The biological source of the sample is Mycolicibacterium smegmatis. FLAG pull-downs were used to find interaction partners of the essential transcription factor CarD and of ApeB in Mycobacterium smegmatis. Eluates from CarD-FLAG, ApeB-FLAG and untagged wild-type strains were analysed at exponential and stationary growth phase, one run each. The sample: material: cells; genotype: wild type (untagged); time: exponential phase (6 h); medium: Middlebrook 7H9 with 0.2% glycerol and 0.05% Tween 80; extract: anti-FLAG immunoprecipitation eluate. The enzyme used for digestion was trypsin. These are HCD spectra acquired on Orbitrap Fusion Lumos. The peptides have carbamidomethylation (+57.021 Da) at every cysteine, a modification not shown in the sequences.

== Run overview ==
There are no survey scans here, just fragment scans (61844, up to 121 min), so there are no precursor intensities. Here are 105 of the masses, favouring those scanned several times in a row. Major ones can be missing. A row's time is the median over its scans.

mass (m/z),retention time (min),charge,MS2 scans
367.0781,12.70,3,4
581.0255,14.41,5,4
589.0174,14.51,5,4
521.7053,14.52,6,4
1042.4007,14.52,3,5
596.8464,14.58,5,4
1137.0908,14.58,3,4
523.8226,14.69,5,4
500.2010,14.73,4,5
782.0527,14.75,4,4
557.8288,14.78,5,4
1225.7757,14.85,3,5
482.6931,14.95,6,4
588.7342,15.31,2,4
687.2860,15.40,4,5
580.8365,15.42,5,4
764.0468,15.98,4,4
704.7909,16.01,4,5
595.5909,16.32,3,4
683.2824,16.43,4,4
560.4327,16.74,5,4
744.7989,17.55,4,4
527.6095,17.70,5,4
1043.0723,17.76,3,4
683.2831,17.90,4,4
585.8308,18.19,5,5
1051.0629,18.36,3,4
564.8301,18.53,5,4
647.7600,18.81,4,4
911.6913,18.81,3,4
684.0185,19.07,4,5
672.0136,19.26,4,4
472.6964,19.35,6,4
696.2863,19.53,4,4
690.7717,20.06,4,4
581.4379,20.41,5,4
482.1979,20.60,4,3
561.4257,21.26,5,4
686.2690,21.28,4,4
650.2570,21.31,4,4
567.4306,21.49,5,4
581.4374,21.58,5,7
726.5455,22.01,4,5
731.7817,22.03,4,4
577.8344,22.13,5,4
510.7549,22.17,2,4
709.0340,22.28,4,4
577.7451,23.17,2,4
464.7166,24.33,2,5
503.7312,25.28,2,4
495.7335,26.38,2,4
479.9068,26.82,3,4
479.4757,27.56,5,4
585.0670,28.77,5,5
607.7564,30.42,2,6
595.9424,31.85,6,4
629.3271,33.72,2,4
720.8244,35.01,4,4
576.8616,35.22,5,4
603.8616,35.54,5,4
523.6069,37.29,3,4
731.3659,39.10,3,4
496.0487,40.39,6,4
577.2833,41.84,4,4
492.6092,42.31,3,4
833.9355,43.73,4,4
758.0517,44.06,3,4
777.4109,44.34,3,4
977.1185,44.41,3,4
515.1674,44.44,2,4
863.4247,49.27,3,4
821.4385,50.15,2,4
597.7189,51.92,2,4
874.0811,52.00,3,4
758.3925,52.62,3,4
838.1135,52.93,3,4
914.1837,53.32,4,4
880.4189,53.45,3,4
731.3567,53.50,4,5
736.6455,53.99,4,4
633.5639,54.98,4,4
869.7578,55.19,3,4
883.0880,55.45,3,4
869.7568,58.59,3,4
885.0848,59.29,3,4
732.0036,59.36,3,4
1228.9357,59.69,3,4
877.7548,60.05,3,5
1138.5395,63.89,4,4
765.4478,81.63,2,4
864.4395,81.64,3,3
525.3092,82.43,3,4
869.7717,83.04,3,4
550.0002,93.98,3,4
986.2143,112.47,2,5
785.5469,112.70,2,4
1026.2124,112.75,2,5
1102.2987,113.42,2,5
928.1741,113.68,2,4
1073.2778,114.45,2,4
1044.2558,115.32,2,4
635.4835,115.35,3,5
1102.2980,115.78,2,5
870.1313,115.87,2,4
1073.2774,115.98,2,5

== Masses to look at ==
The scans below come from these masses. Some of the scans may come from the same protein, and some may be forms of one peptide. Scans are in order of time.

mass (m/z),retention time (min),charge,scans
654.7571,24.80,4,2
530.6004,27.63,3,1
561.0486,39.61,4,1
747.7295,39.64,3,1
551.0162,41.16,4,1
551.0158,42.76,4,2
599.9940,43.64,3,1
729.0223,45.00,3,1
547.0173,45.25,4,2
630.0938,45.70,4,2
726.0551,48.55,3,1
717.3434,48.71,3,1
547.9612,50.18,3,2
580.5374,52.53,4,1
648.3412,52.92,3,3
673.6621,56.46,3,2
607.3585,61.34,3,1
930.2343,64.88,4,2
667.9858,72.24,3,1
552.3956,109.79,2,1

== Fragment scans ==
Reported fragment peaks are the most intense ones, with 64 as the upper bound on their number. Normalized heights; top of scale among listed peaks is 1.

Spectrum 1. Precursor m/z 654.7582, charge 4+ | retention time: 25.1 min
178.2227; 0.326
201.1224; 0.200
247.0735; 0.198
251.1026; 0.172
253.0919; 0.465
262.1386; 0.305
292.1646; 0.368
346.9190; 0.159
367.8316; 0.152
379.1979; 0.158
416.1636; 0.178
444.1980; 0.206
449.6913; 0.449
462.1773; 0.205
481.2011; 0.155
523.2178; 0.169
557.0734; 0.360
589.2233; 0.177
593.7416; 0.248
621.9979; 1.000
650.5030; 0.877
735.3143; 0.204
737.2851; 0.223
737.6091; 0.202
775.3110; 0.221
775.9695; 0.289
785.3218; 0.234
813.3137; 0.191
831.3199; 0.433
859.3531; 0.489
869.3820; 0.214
Putative IDs: none found

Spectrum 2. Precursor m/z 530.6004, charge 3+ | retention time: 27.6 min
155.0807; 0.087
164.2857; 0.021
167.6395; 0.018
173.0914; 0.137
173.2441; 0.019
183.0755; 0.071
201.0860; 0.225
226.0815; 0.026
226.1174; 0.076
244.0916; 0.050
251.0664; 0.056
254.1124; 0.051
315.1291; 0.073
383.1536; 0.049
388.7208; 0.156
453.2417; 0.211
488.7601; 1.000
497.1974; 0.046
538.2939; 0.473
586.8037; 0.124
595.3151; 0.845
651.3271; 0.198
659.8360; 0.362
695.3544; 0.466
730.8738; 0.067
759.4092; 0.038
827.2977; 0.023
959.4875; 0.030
Putative IDs:
  EAAENVAESLTRGSR: 99%
Protein: Single-stranded DNA-binding protein (ssb, Q9AFI5)
Matched peaks:
m/z 173.09: a2
m/z 183.08: b2-18
m/z 201.09: b2
m/z 226.08: EN-18 internal
m/z 244.09: EN internal
m/z 254.11: b3-18
m/z 315.13: AEN internal
m/z 383.15: b4-18
m/z 388.72: y7^2
m/z 453.24: y8^2
m/z 488.76: y9^2
m/z 497.20: b5-18
m/z 538.29: y10^2
m/z 586.80: y11-17^2
m/z 595.32: y11^2
m/z 651.33: y12-17^2
m/z 659.84: y12^2
m/z 695.35: y13^2
m/z 730.87: y14^2
m/z 759.41: y7-17
m/z 959.49: y9-17

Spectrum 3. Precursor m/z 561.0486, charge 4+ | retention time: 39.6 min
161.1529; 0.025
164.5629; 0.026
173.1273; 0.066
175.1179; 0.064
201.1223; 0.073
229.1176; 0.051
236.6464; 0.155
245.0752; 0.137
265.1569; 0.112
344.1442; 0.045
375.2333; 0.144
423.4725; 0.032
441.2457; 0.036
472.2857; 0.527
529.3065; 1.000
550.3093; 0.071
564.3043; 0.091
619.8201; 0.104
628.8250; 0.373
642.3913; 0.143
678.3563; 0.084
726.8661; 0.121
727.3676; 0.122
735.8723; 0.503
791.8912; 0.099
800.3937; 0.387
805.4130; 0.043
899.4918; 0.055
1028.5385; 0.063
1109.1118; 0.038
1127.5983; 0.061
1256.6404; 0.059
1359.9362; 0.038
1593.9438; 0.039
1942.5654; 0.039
Putative IDs:
  EGEKRTVVEVEVDEIGPSLR: 99%
Protein: Single-stranded DNA-binding protein (ssb, Q9AFI5)
Matched peaks:
m/z 173.13: TV-28 internal
m/z 175.12: y1
m/z 201.12: TV internal
m/z 229.12: VE internal
m/z 236.65: y4^2
m/z 245.08: DE internal
m/z 265.16: y5^2
m/z 344.14: EVD internal
m/z 375.23: y3
m/z 441.25: b8-18^2
m/z 472.29: y4
m/z 529.31: y5
m/z 564.30: b10^2
m/z 619.82: b11-18^2
m/z 628.83: b11^2
m/z 642.39: y6
m/z 678.36: b12^2
m/z 726.87: b13-18^2
m/z 727.37: b13-18^2 13C
m/z 735.87: b13^2
m/z 800.39: b14^2
m/z 899.49: b8
m/z 1028.54: b9
m/z 1127.60: b10
m/z 1256.64: b11

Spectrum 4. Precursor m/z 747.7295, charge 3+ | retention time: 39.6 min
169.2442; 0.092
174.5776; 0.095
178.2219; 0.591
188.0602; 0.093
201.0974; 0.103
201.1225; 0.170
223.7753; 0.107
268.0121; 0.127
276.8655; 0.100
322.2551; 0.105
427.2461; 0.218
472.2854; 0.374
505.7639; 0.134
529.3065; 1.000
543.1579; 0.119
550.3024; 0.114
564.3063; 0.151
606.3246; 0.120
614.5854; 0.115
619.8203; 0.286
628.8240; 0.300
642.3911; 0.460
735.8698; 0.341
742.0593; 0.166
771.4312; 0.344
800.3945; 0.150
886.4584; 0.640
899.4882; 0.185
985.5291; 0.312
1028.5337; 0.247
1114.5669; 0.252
Same neutral mass as scan 3, at another charge and at about the same time. Recurring here: that scan's b9, b10^2, b11^2, b13^2, b14^2, y4, y5 and y6.
Putative IDs:
  EGEKRTVVEVEVDEIGPSLR: 90%
Protein: Single-stranded DNA-binding protein (ssb, Q9AFI5)
Matched peaks:
m/z 201.12: TV internal
m/z 472.29: y4
m/z 505.76: b9-18^2
m/z 529.31: y5
m/z 564.31: b10^2
m/z 619.82: b11-18^2
m/z 628.82: b11^2
m/z 642.39: y6
m/z 735.87: b13^2
m/z 771.43: y7
m/z 800.39: b14^2
m/z 886.46: y8
m/z 899.49: b8
m/z 985.53: y9
m/z 1028.53: b9
m/z 1114.57: y10

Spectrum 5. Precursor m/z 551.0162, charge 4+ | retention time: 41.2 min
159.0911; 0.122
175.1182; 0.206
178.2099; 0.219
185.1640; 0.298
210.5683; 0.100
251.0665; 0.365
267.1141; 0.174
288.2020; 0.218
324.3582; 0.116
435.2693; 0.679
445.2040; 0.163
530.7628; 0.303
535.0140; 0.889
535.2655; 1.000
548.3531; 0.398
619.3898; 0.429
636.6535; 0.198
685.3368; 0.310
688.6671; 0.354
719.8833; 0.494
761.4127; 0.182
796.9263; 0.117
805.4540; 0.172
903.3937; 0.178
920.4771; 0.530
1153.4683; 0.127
Putative IDs:
  M(ox)FDRQSGEWKDGEALFLR: 98%
Protein: Single-stranded DNA-binding protein (ssb, Q9AFI5)
Matched peaks:
m/z 159.09: imm W
m/z 175.12: y1
m/z 267.11: a2
m/z 288.20: y2
m/z 435.27: y3
m/z 535.01: prec-64^4
m/z 535.27: prec-64^4 13C
m/z 548.35: y4
m/z 619.39: y5
m/z 685.34: y17^3
m/z 805.45: y7
m/z 903.39: b8-64
m/z 920.48: y8
m/z 1153.47: b9

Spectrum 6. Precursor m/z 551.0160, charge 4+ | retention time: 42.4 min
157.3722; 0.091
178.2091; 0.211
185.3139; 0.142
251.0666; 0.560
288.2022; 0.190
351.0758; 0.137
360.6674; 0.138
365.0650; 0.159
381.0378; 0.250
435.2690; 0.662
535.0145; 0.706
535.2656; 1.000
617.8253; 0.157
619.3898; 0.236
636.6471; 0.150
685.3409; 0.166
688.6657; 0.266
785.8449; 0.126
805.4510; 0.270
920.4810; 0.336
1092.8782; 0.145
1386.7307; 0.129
The same precursor as scan 5. The peaks in common include that scan's y2, y3, y5, y7, y8 and y17^3.
Putative IDs:
  M(ox)FDRQSGEWKDGEALFLR: 90%
Protein: Single-stranded DNA-binding protein (ssb, Q9AFI5)
Matched peaks:
m/z 288.20: y2
m/z 435.27: y3
m/z 535.01: prec-64^4
m/z 535.27: prec-64^4 13C
m/z 617.83: y10^2
m/z 619.39: y5
m/z 685.34: y17^3
m/z 805.45: y7
m/z 920.48: y8

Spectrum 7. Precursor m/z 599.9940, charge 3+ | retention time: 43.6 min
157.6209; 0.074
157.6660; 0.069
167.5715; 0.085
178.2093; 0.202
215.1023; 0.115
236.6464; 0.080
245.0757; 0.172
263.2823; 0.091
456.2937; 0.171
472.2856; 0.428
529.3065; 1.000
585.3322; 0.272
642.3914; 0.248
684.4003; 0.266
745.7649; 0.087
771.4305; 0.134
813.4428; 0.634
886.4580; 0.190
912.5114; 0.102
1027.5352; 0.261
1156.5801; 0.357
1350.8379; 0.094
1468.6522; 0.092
Against scan 3, the neutral mass is about 443.21 Da lighter. The peaks in common include that scan's y4, y4^2, y5 and y6. Moved by the same mass: scan 3's b8 to 456.29 (b4 here), b9 to 585.33 (b5 here), b10 to 684.40 (b6 here), b11 to 813.44 (b7 here).
Putative IDs:
  RTVVEVEVDEIGPSLR: 99%
Protein: Single-stranded DNA-binding protein (ssb, Q9AFI5)
Matched peaks:
m/z 215.10: VD internal
m/z 236.65: y4^2
m/z 245.08: DE internal
m/z 456.29: b4
m/z 472.29: y4
m/z 529.31: y5
m/z 585.33: b5
m/z 642.39: y6
m/z 684.40: b6
m/z 771.43: y7
m/z 813.44: b7
m/z 886.46: y8
m/z 912.51: b8
m/z 1027.54: b9
m/z 1156.58: b10

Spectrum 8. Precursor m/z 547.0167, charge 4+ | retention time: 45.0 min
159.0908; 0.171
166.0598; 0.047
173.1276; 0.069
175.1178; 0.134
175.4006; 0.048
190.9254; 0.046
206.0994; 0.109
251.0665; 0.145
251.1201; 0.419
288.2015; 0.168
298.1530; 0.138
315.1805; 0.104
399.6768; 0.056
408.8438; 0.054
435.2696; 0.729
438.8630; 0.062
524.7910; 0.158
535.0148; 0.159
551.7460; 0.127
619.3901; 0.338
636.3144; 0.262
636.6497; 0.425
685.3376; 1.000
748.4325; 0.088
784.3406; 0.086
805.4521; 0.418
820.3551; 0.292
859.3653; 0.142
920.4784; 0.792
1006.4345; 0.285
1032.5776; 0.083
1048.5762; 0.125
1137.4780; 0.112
Compared with scan 6, this peptide measures about 16.00 Da lighter. Shared peaks include that scan's y2, y3, y5, y7, y8 and y17^3.
Putative IDs:
  MFDRQSGEWKDGEALFLR: 99%
Protein: Single-stranded DNA-binding protein (ssb, Q9AFI5)
Matched peaks:
m/z 159.09: imm W
m/z 175.12: y1
m/z 251.12: a2
m/z 288.20: y2
m/z 315.18: WK internal
m/z 435.27: y3
m/z 524.79: y9^2
m/z 619.39: y5
m/z 636.31: y16^3
m/z 636.65: y16^3 13C
m/z 685.34: y17^3
m/z 748.43: y6
m/z 805.45: y7
m/z 920.48: y8
m/z 1048.58: y9
m/z 1137.48: b9

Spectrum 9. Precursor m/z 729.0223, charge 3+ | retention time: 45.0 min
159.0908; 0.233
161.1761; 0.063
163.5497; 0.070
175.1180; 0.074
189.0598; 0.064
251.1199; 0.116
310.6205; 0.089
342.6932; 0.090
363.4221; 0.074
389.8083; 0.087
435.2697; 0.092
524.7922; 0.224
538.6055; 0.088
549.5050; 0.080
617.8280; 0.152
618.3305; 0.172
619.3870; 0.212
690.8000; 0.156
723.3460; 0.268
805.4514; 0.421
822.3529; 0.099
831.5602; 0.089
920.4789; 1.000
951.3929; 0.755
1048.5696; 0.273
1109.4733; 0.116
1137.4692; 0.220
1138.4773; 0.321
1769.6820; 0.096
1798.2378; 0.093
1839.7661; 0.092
Same neutral mass as scan 8, in a different charge state and at about the same time. Recurring here: that scan's b9, y1, y3, y5, y7, y8, y9 and y9^2.
Putative IDs:
  MFDRQSGEWKDGEALFLR: 90%
Protein: Single-stranded DNA-binding protein (ssb, Q9AFI5)
Matched peaks:
m/z 159.09: imm W
m/z 175.12: y1
m/z 251.12: a2
m/z 435.27: y3
m/z 524.79: y9^2
m/z 617.83: y10^2
m/z 618.33: y10^2 13C
m/z 619.39: y5
m/z 690.80: b11^2
m/z 723.35: prec-17^3
m/z 805.45: y7
m/z 822.35: b7
m/z 920.48: y8
m/z 951.39: b8
m/z 1048.57: y9
m/z 1109.47: a9
m/z 1137.47: b9

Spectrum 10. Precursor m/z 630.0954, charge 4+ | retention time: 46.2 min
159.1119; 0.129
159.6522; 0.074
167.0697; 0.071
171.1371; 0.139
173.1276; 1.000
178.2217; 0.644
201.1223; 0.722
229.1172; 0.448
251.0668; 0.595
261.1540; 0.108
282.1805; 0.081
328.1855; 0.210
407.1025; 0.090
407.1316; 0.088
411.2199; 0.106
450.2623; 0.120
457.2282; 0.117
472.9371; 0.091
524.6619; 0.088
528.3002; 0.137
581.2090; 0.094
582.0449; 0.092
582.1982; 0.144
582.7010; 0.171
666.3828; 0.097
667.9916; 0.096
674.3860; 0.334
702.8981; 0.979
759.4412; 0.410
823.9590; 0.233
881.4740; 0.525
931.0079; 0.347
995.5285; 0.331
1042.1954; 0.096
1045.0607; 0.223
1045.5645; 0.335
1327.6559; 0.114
Putative IDs:
  TVVEVEVDEIGPSLRYATAKVNK: 90%
Protein: Single-stranded DNA-binding protein (ssb, Q9AFI5)
Matched peaks:
m/z 173.13: a2
m/z 201.12: b2
m/z 229.12: VE internal
m/z 261.15: y2
m/z 282.18: b3-18
m/z 328.19: VVE internal
m/z 411.22: b4-18
m/z 457.23: VEVE internal
m/z 528.30: b5
m/z 674.39: y12^2
m/z 702.90: y13^2
m/z 759.44: y14^2
m/z 823.96: y15^2
m/z 881.47: y16^2
m/z 931.01: y17^2
m/z 995.53: y18^2
m/z 1045.06: y19^2
m/z 1045.56: y19^2 13C

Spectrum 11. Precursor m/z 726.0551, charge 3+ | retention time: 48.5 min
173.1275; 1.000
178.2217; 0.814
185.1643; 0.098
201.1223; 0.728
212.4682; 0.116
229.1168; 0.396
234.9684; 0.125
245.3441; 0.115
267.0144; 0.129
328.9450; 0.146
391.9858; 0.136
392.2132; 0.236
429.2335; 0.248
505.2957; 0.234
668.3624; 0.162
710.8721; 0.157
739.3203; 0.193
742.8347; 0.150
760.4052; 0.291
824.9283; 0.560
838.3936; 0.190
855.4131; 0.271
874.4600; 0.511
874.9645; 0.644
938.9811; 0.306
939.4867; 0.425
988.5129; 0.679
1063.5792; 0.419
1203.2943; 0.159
Against scan 10, this peptide measures about 341.21 Da lighter. Recurring here: scan 10's b2. Shifted by that mass, divided by the ion's charge: that scan's y16^2 to 710.87 (y13^2 here), y17^2 to 760.41 (y14^2 here), y18^2 to 824.93 (y15^2 here), y19^2 to 874.46 (y16^2 here).
Putative IDs:
  TVVEVEVDEIGPSLRYATAK: 90%
Protein: Single-stranded DNA-binding protein (ssb, Q9AFI5)
Matched peaks:
m/z 173.13: a2
m/z 201.12: b2
m/z 229.12: VE internal
m/z 429.23: b4
m/z 710.87: y13^2
m/z 760.41: y14^2
m/z 824.93: y15^2
m/z 874.46: y16^2
m/z 874.96: y16^2 13C
m/z 938.98: y17^2
m/z 939.49: y17^2 13C
m/z 988.51: y18^2
m/z 1063.58: y10

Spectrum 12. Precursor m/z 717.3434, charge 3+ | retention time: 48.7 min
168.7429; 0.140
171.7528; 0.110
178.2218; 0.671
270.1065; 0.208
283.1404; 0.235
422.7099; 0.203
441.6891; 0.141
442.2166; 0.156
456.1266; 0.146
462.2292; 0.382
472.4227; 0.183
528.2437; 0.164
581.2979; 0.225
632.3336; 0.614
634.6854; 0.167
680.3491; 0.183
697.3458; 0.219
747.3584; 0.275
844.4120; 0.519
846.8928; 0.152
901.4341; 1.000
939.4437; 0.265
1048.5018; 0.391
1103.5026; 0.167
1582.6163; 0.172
Putative IDs:
  AATDPGALGGQYFGPDGIGETR: 90%
Protein: Short-chain dehydrogenase/reductase SDR (MSMEI_0857, I7FX58)
Matched peaks:
m/z 270.11: DPG internal
m/z 422.71: y8^2
m/z 442.22: y9-18^2
m/z 462.23: y4
m/z 632.33: y6
m/z 697.35: b8
m/z 747.36: y7
m/z 844.41: y8
m/z 901.43: y9
m/z 939.44: b11
m/z 1048.50: y10

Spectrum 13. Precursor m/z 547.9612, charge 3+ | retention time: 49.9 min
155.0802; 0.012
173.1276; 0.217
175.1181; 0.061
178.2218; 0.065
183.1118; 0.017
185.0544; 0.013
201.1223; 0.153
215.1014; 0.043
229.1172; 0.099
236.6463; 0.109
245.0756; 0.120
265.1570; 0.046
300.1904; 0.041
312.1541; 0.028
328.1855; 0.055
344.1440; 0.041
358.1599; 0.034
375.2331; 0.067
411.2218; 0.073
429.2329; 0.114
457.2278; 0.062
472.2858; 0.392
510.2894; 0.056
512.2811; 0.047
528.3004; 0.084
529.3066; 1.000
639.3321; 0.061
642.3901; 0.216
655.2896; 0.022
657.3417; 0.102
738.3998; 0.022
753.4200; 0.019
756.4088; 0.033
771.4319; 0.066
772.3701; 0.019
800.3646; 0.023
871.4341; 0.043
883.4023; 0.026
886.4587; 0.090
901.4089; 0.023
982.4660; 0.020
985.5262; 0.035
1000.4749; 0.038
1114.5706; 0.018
Against scan 7, this peptide measures about 156.10 Da lighter. Recurring here: that scan's y4, y4^2, y5, y6, y7 and y8. Shifted by that mass: scan 7's b4 to 300.19 (b3 here), b5 to 429.23 (b4 here), b6 to 528.30 (b5 here), b7 to 657.34 (b6 here), b8 to 756.41 (b7 here).
Putative IDs:
  TVVEVEVDEIGPSLR: 99%
Protein: Single-stranded DNA-binding protein (ssb, Q9AFI5)
Matched peaks:
m/z 155.08: GP internal
m/z 173.13: a2
m/z 175.12: y1
m/z 183.11: b2-18
m/z 201.12: b2
m/z 215.10: VD internal
m/z 229.12: VE internal
m/z 236.65: y4^2
m/z 245.08: DE internal
m/z 265.16: y5^2
m/z 300.19: b3
m/z 328.19: VVE internal
m/z 344.14: EVD internal
m/z 358.16: EVE internal
m/z 375.23: y3
m/z 411.22: b4-18
m/z 429.23: b4
m/z 457.23: VEVE internal
m/z 472.29: y4
m/z 510.29: b5-18
m/z 512.28: y5-17
m/z 528.30: b5
m/z 529.31: y5
m/z 639.33: b6-18
m/z 642.39: y6
m/z 657.34: b6
m/z 738.40: b7-18
m/z 753.42: y7-18
m/z 756.41: b7
m/z 771.43: y7
m/z 871.43: b8
m/z 886.46: y8
m/z 982.47: b9-18
m/z 985.53: y9
m/z 1000.47: b9
m/z 1114.57: y10

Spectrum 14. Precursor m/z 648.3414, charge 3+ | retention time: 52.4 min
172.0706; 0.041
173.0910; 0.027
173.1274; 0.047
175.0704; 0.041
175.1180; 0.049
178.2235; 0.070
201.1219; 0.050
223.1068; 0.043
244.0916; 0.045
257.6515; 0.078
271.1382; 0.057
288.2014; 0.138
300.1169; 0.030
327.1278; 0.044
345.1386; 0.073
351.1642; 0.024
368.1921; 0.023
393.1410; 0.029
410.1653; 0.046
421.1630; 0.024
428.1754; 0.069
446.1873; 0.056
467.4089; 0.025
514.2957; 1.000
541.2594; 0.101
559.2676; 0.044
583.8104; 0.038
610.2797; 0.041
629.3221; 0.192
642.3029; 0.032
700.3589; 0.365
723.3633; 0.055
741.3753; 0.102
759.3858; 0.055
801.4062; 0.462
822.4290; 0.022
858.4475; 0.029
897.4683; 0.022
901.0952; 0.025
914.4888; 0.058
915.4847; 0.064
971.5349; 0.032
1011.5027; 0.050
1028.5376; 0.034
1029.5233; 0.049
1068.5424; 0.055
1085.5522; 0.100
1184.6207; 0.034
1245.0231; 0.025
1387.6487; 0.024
Putative IDs:
  AGDTTITVVGNLTADPELR: 99%
Protein: Single-stranded DNA-binding protein (ssb, Q9AFI5)
Matched peaks:
m/z 172.07: GN internal
m/z 173.09: TA internal
m/z 173.13: TV-28 internal
m/z 175.12: y1
m/z 201.12: TV internal
m/z 244.09: b3
m/z 257.65: y4^2
m/z 271.14: VGN internal
m/z 288.20: y2
m/z 327.13: b4-18
m/z 345.14: b4
m/z 428.18: b5-18
m/z 446.19: b5
m/z 514.30: y4
m/z 541.26: b6-18
m/z 559.27: b6
m/z 583.81: y11-18^2
m/z 629.32: y5
m/z 642.30: b7-18
m/z 700.36: y6
m/z 741.38: b8-18
m/z 759.39: b8
m/z 801.41: y7
m/z 858.45: b9
m/z 897.47: b10-18
m/z 914.49: y8
m/z 915.48: y8 13C
m/z 1011.50: b11-18
m/z 1028.54: y9
m/z 1029.52: b11
m/z 1085.55: y10
m/z 1184.62: y11

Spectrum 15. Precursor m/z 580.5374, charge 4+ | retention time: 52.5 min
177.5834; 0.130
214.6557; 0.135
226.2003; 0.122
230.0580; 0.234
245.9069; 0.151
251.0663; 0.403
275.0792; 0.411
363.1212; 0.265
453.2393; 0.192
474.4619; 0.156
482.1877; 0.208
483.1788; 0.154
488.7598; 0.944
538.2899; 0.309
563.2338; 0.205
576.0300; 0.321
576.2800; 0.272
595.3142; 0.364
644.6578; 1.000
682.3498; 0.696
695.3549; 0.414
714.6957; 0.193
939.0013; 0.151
Relative to scan 2, this peptide measures about 729.34 Da heavier. The peaks in common include that scan's y8^2, y9^2, y10^2, y11^2 and y13^2.
Putative IDs:
  CNIWREAAENVAESLTRGSR: 90%
Protein: Single-stranded DNA-binding protein (ssb, Q9AFI5)
Matched peaks:
m/z 275.08: b2
m/z 453.24: y8^2
m/z 488.76: y9^2
m/z 538.29: y10^2
m/z 576.03: prec-18^4
m/z 576.28: prec-17^4
m/z 595.31: y11^2
m/z 644.66: y17^3
m/z 682.35: y18^3
m/z 695.35: y13^2

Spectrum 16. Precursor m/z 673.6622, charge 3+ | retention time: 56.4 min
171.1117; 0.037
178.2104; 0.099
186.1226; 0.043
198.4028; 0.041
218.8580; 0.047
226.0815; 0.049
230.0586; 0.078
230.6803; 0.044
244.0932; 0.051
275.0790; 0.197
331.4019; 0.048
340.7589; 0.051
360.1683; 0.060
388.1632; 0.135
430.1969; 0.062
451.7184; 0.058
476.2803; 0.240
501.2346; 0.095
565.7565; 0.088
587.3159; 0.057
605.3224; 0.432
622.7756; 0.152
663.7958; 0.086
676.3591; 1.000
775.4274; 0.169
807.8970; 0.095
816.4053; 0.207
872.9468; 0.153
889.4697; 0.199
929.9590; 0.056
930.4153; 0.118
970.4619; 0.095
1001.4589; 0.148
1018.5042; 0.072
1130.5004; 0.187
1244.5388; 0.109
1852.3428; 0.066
Putative IDs:
  CNIWREAAENVAESLTR: 99%
Protein: Single-stranded DNA-binding protein (ssb, Q9AFI5)
Matched peaks:
m/z 171.11: VA internal
m/z 186.12: y3-18^2
m/z 226.08: EN-18 internal
m/z 244.09: EN internal
m/z 275.08: b2
m/z 360.17: a3
m/z 388.16: b3
m/z 430.20: b6^2
m/z 476.28: y4
m/z 501.23: b8^2
m/z 565.76: b9^2
m/z 587.32: y5-18
m/z 605.32: y5
m/z 622.78: b10^2
m/z 663.80: b11-17^2
m/z 676.36: y6
m/z 775.43: y7
m/z 807.90: y14-17^2
m/z 816.41: y14^2
m/z 872.95: y15^2
m/z 889.47: y8
m/z 929.96: y16^2
m/z 930.42: b7
m/z 1001.46: b8
m/z 1018.50: y9
m/z 1130.50: b9
m/z 1244.54: b10

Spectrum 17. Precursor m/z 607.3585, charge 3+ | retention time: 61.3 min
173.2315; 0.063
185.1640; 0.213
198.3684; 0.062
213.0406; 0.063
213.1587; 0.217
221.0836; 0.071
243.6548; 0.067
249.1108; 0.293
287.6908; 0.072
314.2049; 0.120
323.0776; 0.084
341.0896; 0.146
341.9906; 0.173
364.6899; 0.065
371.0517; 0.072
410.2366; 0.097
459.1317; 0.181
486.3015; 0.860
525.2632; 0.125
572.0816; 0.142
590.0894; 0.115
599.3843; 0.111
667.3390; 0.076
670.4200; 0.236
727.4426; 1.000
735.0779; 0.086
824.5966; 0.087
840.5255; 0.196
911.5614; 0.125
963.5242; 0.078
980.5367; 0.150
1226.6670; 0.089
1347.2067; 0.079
Putative IDs:
  LVTPLAQDAALGALPTLR: 90%
Protein: Short-chain dehydrogenase/reductase SDR (MSMEI_0857, I7FX58)
Matched peaks:
m/z 185.16: a2
m/z 213.16: b2
m/z 243.65: y4^2
m/z 314.20: b3
m/z 410.24: PLAQ internal
m/z 486.30: y4
m/z 525.26: PLAQD internal
m/z 599.38: y5
m/z 670.42: y6
m/z 727.44: y7
m/z 840.53: y8
m/z 911.56: y9
m/z 980.54: b10

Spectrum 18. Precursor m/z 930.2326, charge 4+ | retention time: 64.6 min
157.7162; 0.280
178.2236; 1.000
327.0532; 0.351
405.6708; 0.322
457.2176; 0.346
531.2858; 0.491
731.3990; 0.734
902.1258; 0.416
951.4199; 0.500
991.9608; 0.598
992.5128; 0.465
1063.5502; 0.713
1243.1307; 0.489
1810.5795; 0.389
Putative IDs:
  AGDTTITVVGNLTADPELRFTPSGAAVANFTVASTPR: 60%
Protein: Single-stranded DNA-binding protein (ssb, Q9AFI5), if the peptide is right
Matched peaks:
m/z 531.29: y5
m/z 731.40: y7
m/z 992.51: y9
m/z 1063.55: y10
m/z 1243.13: b25^2

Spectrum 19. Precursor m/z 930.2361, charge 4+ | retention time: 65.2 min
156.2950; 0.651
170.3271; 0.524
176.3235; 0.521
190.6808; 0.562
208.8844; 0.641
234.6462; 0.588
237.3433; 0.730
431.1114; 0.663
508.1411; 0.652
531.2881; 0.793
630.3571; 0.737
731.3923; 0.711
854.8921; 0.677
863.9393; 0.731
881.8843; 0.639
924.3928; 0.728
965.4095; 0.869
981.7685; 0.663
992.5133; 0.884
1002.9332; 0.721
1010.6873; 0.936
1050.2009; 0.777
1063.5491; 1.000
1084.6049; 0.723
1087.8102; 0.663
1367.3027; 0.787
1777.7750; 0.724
Putative IDs:
  AGDTTITVVGNLTADPELRFTPSGAAVANFTVASTPR: 60%
Protein: Single-stranded DNA-binding protein (ssb, Q9AFI5), if the peptide is right
Matched peaks:
m/z 531.29: y5
m/z 630.36: y6
m/z 992.51: y9
m/z 1063.55: y10

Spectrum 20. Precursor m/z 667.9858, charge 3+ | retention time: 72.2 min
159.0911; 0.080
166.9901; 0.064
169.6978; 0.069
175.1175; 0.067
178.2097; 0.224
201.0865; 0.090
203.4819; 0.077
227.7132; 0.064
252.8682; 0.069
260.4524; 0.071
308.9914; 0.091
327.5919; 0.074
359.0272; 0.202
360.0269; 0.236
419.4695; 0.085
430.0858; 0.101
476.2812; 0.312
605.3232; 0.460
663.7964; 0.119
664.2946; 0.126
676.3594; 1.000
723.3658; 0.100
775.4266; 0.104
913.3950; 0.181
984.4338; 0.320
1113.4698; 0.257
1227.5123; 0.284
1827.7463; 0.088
Relative to scan 16, this peptide measures about 17.03 Da lighter. Shared peaks include that scan's y4, y5, y6 and y7. Shifted by that mass: scan 16's b7 to 913.40, b8 to 984.43, b9 to 1113.47, b10 to 1227.51.
Putative IDs:
  CN(-nh3)IWREAAENVAESLTR: 70%
Protein: Single-stranded DNA-binding protein (ssb, Q9AFI5), if the peptide is right
Matched peaks:
m/z 159.09: imm W
m/z 175.12: y1
m/z 201.09: EA internal
m/z 476.28: y4
m/z 605.32: y5
m/z 663.80: b11^2
m/z 664.29: b11^2 13C
m/z 676.36: y6
m/z 723.37: y13^2
m/z 775.43: y7
m/z 913.40: b7
m/z 984.43: b8
m/z 1113.47: b9
m/z 1227.51: b10

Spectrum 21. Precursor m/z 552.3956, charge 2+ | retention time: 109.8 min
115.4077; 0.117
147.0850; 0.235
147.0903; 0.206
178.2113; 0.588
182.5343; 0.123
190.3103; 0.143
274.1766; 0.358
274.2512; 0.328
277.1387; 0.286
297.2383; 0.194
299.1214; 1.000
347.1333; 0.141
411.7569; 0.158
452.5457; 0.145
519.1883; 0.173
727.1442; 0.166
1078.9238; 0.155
Putative IDs: unassigned

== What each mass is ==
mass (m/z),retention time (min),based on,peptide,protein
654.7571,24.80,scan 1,unlabelled,-
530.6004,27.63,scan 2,EAAENVAESLTRGSR,ssb
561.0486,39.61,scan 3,EGEKRTVVEVEVDEIGPSLR,ssb
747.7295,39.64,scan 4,EGEKRTVVEVEVDEIGPSLR,ssb
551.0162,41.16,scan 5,M(ox)FDRQSGEWKDGEALFLR,ssb
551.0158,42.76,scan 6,M(ox)FDRQSGEWKDGEALFLR,ssb
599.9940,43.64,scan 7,RTVVEVEVDEIGPSLR,ssb
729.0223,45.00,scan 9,MFDRQSGEWKDGEALFLR,ssb
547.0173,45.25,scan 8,MFDRQSGEWKDGEALFLR,ssb
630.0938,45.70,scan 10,TVVEVEVDEIGPSLRYATAKVNK,ssb
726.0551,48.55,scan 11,TVVEVEVDEIGPSLRYATAK,ssb
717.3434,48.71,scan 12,AATDPGALGGQYFGPDGIGETR,Short-chain dehydrogenase/reductase SDR (I7FX58)
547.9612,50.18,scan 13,TVVEVEVDEIGPSLR,ssb
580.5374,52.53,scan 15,CNIWREAAENVAESLTRGSR,ssb
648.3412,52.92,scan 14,AGDTTITVVGNLTADPELR,ssb
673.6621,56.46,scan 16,CNIWREAAENVAESLTR,ssb
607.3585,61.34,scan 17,LVTPLAQDAALGALPTLR,Short-chain dehydrogenase/reductase SDR (I7FX58)
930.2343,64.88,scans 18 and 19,AGDTTITVVGNLTADPELRFTPSGAAVANFTVASTPR (uncertain),"ssb, if the peptide is right"
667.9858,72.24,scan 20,CN(-nh3)IWREAAENVAESLTR (uncertain),"ssb, if the peptide is right"
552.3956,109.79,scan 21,unlabelled,-

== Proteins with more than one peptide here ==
- Scans 2, 3, 4, 5, 6, 7, 8, 9, 10, 11, 13, 14, 15 and 16: 10 peptides of Single-stranded DNA-binding protein (ssb, Q9AFI5). These scans cover residues 2-20, 39-76 and 92-119 of its 165 residues. Scans 18, 19 and 20 may belong here too.
- Scans 12 and 17: 2 peptides of Short-chain dehydrogenase/reductase SDR (MSMEI_0857, I7FX58). These scans cover residues 224-263 of its 305 residues.